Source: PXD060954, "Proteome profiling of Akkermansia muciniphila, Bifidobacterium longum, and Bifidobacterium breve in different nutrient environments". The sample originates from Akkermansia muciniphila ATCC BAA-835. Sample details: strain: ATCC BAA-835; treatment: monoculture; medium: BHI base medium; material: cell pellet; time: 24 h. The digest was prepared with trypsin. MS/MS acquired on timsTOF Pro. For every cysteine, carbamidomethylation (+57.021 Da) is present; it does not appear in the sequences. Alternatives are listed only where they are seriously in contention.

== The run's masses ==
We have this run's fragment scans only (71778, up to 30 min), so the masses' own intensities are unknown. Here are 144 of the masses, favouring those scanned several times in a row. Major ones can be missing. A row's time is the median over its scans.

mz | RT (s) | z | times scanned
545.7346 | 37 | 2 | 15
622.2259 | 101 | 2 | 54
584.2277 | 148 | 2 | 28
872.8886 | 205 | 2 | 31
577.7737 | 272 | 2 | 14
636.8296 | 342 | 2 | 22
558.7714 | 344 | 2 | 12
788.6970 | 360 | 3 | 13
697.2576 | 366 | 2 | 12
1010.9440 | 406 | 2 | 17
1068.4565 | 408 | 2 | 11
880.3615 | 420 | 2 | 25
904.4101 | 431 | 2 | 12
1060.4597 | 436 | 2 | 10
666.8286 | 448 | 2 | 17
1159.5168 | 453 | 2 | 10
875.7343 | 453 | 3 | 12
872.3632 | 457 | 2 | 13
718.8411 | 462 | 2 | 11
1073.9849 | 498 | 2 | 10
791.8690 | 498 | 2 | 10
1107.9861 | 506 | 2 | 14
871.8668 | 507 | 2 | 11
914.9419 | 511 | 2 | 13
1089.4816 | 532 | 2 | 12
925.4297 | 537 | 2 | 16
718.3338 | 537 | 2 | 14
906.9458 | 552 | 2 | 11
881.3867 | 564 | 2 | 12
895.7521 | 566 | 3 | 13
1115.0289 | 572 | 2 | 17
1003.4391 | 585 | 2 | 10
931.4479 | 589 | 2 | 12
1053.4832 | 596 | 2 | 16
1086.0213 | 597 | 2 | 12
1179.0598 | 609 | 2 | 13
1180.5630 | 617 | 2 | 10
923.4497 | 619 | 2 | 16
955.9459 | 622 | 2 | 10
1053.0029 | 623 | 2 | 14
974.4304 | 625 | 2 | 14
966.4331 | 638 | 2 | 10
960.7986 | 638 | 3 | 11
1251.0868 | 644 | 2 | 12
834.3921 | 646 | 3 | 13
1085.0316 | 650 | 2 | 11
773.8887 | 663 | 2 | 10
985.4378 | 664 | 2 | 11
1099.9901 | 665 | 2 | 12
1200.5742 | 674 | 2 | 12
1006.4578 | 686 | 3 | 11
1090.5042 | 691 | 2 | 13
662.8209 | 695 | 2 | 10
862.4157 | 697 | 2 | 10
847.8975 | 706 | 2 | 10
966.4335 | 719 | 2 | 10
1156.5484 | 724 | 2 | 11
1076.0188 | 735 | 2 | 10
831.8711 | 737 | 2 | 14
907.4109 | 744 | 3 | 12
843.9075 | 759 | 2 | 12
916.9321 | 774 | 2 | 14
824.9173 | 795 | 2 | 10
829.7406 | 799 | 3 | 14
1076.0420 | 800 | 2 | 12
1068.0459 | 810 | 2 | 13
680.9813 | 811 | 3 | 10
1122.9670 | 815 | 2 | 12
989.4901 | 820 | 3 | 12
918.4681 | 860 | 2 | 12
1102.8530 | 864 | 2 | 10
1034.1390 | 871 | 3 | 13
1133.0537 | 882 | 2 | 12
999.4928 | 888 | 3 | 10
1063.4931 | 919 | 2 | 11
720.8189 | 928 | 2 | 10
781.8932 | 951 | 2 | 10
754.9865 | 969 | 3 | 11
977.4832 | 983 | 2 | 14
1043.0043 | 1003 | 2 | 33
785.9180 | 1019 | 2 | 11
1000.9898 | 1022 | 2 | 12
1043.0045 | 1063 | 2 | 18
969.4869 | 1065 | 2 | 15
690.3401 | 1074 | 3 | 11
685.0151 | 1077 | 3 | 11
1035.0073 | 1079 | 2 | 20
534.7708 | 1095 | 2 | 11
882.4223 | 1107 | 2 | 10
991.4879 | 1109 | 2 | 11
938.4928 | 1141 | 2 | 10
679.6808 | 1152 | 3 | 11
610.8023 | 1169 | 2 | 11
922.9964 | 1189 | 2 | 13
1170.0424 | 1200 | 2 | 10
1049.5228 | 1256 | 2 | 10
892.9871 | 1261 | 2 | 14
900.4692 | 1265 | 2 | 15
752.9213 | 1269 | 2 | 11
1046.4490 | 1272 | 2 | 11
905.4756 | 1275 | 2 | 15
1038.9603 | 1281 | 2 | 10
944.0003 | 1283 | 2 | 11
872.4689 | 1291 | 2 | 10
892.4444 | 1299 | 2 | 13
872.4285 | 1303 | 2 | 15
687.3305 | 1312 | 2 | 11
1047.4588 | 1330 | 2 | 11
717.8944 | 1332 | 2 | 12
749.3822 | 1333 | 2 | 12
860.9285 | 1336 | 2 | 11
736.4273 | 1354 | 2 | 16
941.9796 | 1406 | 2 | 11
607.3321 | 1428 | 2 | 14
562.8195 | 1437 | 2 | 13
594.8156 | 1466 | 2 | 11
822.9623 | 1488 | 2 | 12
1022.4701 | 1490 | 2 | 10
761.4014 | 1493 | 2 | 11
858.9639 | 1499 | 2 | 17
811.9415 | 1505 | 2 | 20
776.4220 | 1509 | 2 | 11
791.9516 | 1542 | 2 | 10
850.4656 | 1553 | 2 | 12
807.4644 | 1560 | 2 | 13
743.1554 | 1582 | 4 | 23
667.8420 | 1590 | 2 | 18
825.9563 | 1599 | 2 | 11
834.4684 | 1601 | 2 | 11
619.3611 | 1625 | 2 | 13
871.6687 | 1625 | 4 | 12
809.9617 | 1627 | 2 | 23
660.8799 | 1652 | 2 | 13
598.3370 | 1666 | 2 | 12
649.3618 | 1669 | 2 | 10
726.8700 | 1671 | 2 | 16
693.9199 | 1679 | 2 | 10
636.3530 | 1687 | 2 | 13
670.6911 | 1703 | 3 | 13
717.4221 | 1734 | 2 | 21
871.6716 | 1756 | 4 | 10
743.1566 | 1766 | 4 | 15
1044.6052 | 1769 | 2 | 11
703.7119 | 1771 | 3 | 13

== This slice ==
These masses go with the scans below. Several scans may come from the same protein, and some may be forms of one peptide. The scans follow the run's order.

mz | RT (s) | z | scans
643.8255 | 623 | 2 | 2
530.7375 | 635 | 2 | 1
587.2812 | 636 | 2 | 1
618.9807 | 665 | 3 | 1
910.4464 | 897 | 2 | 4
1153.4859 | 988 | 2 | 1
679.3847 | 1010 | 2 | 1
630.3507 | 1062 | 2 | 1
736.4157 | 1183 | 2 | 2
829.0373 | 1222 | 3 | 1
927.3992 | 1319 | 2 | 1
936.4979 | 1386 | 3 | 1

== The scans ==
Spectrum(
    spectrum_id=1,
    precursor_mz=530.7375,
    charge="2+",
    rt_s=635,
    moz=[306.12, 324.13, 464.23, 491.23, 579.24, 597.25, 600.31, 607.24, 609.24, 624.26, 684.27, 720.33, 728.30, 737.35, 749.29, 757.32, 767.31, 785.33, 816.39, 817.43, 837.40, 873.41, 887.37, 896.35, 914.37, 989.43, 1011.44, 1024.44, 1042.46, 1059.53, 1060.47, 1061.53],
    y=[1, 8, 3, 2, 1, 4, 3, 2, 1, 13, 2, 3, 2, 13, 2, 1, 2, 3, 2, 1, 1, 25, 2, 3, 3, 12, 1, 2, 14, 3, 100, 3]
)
Fragment annotation:
ion	m/z
b3-H2O	306.12
b3	324.13
y4	464.23
b5-H2O	579.24
b5	597.25
y5-NH3	607.24
y5	624.26
b6	684.27
y6-NH3	720.33
y6	737.35
a7	757.32
b7-H2O	767.31
b7	785.33
b8-H2O	896.35
b8	914.37
y8	989.43
prec	1060.47
Peptide call: ADHICSTEK
Est. probability: 99%
From: Quinolinate synthase (Amuc_2150, B2UPT0)

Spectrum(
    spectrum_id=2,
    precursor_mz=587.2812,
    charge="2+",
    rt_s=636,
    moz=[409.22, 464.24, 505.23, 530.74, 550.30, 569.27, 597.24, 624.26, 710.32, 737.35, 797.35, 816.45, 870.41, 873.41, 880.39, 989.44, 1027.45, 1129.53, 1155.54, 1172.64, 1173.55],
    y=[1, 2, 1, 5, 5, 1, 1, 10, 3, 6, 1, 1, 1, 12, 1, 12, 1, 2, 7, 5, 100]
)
Compared with scan 1, this peptide measures about 113.09 Da heavier. Recurring here: that scan's y4, y5, y6 and y8. Moved by the same mass: scan 1's b5 to 710.32 (b6 here), b6 to 797.35 (b7 here), b8 to 1027.45 (b9 here).
Fragment annotation:
ion	m/z
y4	464.24
b9-H2O²⁺	505.23
y9²⁺	530.74
b5	550.30
y5	624.26
b6	710.32
y6	737.35
b7	797.35
b8-H2O	880.39
y8	989.44
b9	1027.45
prec	1173.55
Peptide call: LADHICSTEK
Est. probability: 99%
From: Quinolinate synthase (Amuc_2150, B2UPT0)

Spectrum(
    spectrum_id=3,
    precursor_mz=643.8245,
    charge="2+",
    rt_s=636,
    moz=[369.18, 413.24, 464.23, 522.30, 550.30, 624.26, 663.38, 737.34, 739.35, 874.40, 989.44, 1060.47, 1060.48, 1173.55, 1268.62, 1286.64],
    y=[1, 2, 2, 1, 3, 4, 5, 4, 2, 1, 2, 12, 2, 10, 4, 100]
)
Compared with scan 2, this peptide measures about 113.09 Da heavier. The peaks in common include that scan's y4, y5, y6 and y8. Shifted by that mass: that scan's b5 to 663.38 (b6 here).
Fragment annotation:
ion	m/z
y6²⁺	369.18
b4	413.24
y4	464.23
a5	522.30
b5	550.30
y5	624.26
b6	663.38
y6	737.34
y7	874.40
y8	989.44
y9	1060.48
y10	1173.55
prec	1286.64
Peptide call: LLADHICSTEK
Est. probability: 99%
From: Quinolinate synthase (Amuc_2150, B2UPT0)

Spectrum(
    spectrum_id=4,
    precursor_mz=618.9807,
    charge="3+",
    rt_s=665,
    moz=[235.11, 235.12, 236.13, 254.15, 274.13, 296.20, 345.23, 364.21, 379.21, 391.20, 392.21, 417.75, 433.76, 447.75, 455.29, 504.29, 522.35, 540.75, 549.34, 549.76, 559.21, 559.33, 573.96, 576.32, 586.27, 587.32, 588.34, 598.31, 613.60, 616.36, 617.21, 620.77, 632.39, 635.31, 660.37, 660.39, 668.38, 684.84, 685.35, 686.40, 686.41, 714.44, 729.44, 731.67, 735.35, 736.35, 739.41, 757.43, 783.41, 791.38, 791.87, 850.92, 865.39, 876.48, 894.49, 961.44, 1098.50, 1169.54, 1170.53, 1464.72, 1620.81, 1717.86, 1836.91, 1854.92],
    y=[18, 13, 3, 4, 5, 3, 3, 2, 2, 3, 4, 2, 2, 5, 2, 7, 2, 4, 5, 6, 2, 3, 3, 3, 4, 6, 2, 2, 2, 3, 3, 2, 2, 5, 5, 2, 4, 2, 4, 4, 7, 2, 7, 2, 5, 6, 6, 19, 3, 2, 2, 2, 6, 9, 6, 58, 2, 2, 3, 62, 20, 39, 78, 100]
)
Fragment annotation:
ion	m/z
b2	235.12
internal-PGV	254.15
b3-H2O	274.13
internal-VPV	296.20
y3	345.23
b8²⁺	379.21
b9²⁺	447.75
internal-PVVAH	504.29
y9-H2O²⁺	540.75
internal-PGVPVV	549.34
y9²⁺	549.76
a6	559.33
b6	587.32
b7-H2O	668.38
b7	686.40
a8	729.44
y6	735.35
b8-H2O	739.41
b8	757.43
b15²⁺	791.38
y16-NH3²⁺	850.92
b9-H2O	876.48
b9	894.49
y8	961.44
y9	1098.50
y10	1169.54
y13	1464.72
y15	1620.81
y16	1717.86
prec	1854.92
Peptide call: HPGVPVVAHPECTEAVR
Est. probability: 99%
From: Quinolinate synthase (Amuc_2150, B2UPT0)

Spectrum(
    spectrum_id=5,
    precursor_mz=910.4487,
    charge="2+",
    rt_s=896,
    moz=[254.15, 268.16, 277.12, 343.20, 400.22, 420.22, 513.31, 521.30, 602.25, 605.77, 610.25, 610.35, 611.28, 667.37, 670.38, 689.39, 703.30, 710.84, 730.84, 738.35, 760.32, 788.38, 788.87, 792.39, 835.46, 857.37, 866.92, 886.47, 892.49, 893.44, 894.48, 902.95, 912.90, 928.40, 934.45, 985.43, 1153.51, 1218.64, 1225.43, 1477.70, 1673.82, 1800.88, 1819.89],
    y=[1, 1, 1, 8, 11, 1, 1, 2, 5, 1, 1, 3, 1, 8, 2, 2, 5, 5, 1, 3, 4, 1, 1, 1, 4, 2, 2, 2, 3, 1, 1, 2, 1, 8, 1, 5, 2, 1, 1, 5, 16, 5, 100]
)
Fragment annotation: -
Peptide call: unknown

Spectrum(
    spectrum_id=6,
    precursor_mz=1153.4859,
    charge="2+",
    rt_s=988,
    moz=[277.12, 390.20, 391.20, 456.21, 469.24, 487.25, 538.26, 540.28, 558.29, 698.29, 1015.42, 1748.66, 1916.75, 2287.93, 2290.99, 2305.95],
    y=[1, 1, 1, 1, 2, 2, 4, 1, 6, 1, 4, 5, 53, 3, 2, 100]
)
Fragment annotation:
ion	m/z
b2	277.12
b3	390.20
internal-PTEQ	456.21
b4-H2O	469.24
b4	487.25
y4	538.26
b5-H2O	540.28
b5	558.29
y5	698.29
y17²⁺	1015.42
y14	1748.66
y16	1916.75
prec	2305.95
Peptide call: EFIPAPTEQCSCSTCPYMK
Est. probability: 90%
From: Quinolinate synthase (Amuc_2150, B2UPT0)

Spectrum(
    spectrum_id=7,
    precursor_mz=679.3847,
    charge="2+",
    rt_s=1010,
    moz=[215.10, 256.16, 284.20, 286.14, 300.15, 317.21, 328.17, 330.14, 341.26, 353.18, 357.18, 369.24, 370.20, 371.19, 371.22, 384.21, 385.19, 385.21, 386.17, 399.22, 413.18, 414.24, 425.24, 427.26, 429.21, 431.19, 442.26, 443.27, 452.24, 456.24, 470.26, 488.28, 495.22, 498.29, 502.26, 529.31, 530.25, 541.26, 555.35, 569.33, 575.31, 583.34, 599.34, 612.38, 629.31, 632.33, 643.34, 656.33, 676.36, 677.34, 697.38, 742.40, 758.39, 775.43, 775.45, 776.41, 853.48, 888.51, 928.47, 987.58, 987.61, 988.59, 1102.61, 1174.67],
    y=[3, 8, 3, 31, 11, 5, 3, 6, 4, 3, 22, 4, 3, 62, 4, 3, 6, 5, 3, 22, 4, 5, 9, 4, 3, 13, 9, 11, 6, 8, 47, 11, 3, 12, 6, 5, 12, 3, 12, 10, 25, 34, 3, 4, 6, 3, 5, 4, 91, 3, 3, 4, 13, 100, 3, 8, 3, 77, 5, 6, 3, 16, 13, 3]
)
Fragment annotation:
ion	m/z
b3	256.16
internal-ADV	286.14
internal-LAD	300.15
internal-SGNA	330.14
b4-H2O	353.18
b4	371.19
internal-LADV	399.22
y4-NH3	414.24
a5	442.26
b5-H2O	452.24
b5	470.26
y5	488.28
a6	555.35
y6	575.31
b6	583.34
y7	676.36
y8-NH3	758.39
y8	775.43
y9	888.51
y10	987.58
y11	1102.61
Peptide call: ALADVIVTSGNAVK
Est. probability: 99%
From: Quinolinate synthase (Amuc_2150, B2UPT0)

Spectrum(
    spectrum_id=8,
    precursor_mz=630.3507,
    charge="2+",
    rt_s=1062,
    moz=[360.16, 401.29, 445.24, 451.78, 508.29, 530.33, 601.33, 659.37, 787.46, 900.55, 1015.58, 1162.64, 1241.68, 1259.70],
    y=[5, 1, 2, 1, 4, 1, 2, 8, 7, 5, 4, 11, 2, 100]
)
Fragment annotation:
ion	m/z
b3	360.16
y3	401.29
y8²⁺	508.29
y4	530.33
b5	601.33
y5	659.37
y6	787.46
y7	900.55
y8	1015.58
y9	1162.64
prec	1259.70
Peptide call: PFDLKEEILR
Est. probability: 99%
From: Quinolinate synthase (Amuc_2150, B2UPT0)

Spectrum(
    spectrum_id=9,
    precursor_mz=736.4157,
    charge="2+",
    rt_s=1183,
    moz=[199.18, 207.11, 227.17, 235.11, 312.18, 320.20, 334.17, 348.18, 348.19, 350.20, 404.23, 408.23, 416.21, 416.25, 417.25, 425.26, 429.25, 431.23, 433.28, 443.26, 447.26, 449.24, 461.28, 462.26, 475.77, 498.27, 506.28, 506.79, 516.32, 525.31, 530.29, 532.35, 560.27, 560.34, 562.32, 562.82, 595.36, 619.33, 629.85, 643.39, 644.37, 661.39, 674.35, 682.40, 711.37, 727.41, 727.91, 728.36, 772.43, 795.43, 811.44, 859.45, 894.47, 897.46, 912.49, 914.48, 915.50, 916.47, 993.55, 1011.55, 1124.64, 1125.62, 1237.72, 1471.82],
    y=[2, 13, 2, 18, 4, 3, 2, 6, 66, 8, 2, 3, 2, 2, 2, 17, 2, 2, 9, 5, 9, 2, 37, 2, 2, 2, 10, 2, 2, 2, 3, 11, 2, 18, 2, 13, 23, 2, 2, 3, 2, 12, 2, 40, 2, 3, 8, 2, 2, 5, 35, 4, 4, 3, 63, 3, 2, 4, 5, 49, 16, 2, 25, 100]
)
Fragment annotation:
ion	m/z
internal-II-CO	199.18
a2	207.11
internal-II	227.17
b2	235.11
y2	312.18
a3	320.20
b3	348.19
y3-NH3	408.23
y3	425.26
a4	433.28
b4-H2O	443.26
b4	461.28
y9²⁺	506.28
b5	560.34
y10²⁺	562.82
y5	595.36
b6-H2O	643.39
b6	661.39
y6	682.40
prec-H2O²⁺	727.41
prec-NH3²⁺	727.91
b7-H2O	772.43
y7	811.44
b8-H2O	859.45
y8-H2O	894.47
y8	912.49
b9-H2O	916.47
y9-H2O	993.55
y9	1011.55
y10	1124.64
y11	1237.72
prec	1471.82
Peptide call: SFIIVTESGILHR
Est. probability: 99%
From: Quinolinate synthase (Amuc_2150, B2UPT0)

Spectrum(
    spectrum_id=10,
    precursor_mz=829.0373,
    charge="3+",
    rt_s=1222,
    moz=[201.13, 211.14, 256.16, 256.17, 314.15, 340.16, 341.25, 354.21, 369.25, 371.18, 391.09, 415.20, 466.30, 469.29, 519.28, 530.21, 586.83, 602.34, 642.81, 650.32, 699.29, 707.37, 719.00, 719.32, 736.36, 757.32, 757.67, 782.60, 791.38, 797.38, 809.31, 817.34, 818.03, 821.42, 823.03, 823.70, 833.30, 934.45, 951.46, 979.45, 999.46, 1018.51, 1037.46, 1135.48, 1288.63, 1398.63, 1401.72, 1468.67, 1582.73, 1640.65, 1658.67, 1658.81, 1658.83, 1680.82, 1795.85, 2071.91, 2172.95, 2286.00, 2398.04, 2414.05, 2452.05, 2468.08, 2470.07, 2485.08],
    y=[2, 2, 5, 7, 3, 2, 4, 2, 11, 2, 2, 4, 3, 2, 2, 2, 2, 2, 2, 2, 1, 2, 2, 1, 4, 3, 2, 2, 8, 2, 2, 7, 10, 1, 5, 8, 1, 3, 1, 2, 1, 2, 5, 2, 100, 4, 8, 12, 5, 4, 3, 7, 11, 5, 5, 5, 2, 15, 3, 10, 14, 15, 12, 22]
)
Fragment annotation:
ion	m/z
y2-NH3	201.13
b3	314.15
b4	415.20
y5	519.28
b5	530.21
y6	650.32
y14²⁺	791.38
y7	797.38
prec-H2O³⁺	823.03
y8	934.45
y13	1468.67
y15	1680.82
y16	1795.85
y20	2286.00
y21	2414.05
prec	2485.08
Peptide call: AQNTDCDVIAFCGVHFMAETAK
Est. probability: 99%
From: Quinolinate synthase (Amuc_2150, B2UPT0)
Looks chimeric with: ALALPPGMAVCTLSQK (2+, m/z 828.94): b3 256.16, b4 369.25, b5 466.30, y6 736.36, y12 1288.63, y13 1401.72

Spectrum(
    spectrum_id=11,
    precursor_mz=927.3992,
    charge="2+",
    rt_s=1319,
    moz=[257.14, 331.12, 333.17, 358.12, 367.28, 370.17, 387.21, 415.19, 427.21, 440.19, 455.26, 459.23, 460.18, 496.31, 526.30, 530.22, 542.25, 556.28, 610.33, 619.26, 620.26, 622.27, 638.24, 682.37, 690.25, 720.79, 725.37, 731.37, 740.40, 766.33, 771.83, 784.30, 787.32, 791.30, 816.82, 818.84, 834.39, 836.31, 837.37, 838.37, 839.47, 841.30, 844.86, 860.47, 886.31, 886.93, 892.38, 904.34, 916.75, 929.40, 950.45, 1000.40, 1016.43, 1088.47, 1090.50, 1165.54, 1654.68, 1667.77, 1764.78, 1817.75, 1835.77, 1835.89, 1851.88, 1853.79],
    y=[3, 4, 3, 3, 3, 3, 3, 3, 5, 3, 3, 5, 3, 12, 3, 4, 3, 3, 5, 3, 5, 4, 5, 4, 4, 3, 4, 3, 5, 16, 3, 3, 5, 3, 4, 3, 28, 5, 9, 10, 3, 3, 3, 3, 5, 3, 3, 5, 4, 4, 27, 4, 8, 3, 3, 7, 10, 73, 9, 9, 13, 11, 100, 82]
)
Relative to scan 10, this peptide measures about 631.31 Da lighter. Recurring here: that scan's b4 and b5. Moved by the same mass: that scan's y13 to 837.37 (y7 here), y20 to 1654.68 (y14 here).
Fragment annotation:
ion	m/z
b4	415.19
y4	459.23
b5	530.22
y5	619.26
b6	690.25
y6	766.33
y14-H2O²⁺	818.84
y7	837.37
b15²⁺	844.86
b8	904.34
y8	950.45
b9-NH3	1000.40
b10	1088.47
y14	1654.68
y15-H2O	1764.78
prec	1853.79
Peptide call: AQNTDCDVIAFCGVHF
Est. probability: 99%
From: Quinolinate synthase (Amuc_2150, B2UPT0)

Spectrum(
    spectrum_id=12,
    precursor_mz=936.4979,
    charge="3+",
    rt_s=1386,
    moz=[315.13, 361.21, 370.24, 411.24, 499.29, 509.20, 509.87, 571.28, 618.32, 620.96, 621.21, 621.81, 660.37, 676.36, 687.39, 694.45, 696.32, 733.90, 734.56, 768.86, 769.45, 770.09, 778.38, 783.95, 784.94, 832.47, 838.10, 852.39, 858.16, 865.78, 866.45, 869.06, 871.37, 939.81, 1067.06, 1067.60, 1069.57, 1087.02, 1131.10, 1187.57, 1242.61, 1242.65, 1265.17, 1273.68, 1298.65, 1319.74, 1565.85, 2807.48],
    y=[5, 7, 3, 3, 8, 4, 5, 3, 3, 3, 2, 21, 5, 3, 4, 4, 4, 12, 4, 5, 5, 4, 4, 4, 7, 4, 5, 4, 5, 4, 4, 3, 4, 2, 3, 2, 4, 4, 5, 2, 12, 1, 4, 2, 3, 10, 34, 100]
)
Fragment annotation:
ion	m/z
b5	499.29
y11²⁺	621.81
b12²⁺	660.37
b13²⁺	733.90
y23³⁺	865.78
b19²⁺	1067.06
b21²⁺	1131.10
y11	1242.61
b23-NH3²⁺	1265.17
b23²⁺	1273.68
b12	1319.74
b14	1565.85
prec	2807.48
Peptide call: IVSQAPEDRPILFVPDQNLGAWVSR
Est. probability: 90%
From: Quinolinate synthase (Amuc_2150, B2UPT0)

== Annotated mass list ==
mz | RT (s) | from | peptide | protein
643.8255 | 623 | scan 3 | LLADHICSTEK | Quinolinate synthase (B2UPT0)
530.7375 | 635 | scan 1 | ADHICSTEK | Quinolinate synthase (B2UPT0)
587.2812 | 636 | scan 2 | LADHICSTEK | Quinolinate synthase (B2UPT0)
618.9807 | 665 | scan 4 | HPGVPVVAHPECTEAVR | Quinolinate synthase (B2UPT0)
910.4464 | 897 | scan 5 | unlabelled | -
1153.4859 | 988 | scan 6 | EFIPAPTEQCSCSTCPYMK | Quinolinate synthase (B2UPT0)
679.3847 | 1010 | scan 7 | ALADVIVTSGNAVK | Quinolinate synthase (B2UPT0)
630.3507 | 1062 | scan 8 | PFDLKEEILR | Quinolinate synthase (B2UPT0)
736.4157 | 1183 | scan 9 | SFIIVTESGILHR | Quinolinate synthase (B2UPT0)
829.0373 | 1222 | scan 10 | AQNTDCDVIAFCGVHFMAETAK | Quinolinate synthase (B2UPT0)
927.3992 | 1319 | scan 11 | AQNTDCDVIAFCGVHF | Quinolinate synthase (B2UPT0)
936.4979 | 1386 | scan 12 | IVSQAPEDRPILFVPDQNLGAWVSR | Quinolinate synthase (B2UPT0)

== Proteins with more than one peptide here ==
- Scans 1, 2, 3, 4, 6, 7, 8, 9, 10, 11 and 12: 11 peptides of Quinolinate synthase (Amuc_2150, B2UPT0). These scans cover residues 3-12, 48-69, 123-161, 192-219, 231-243 and 252-270 of its 311 residues.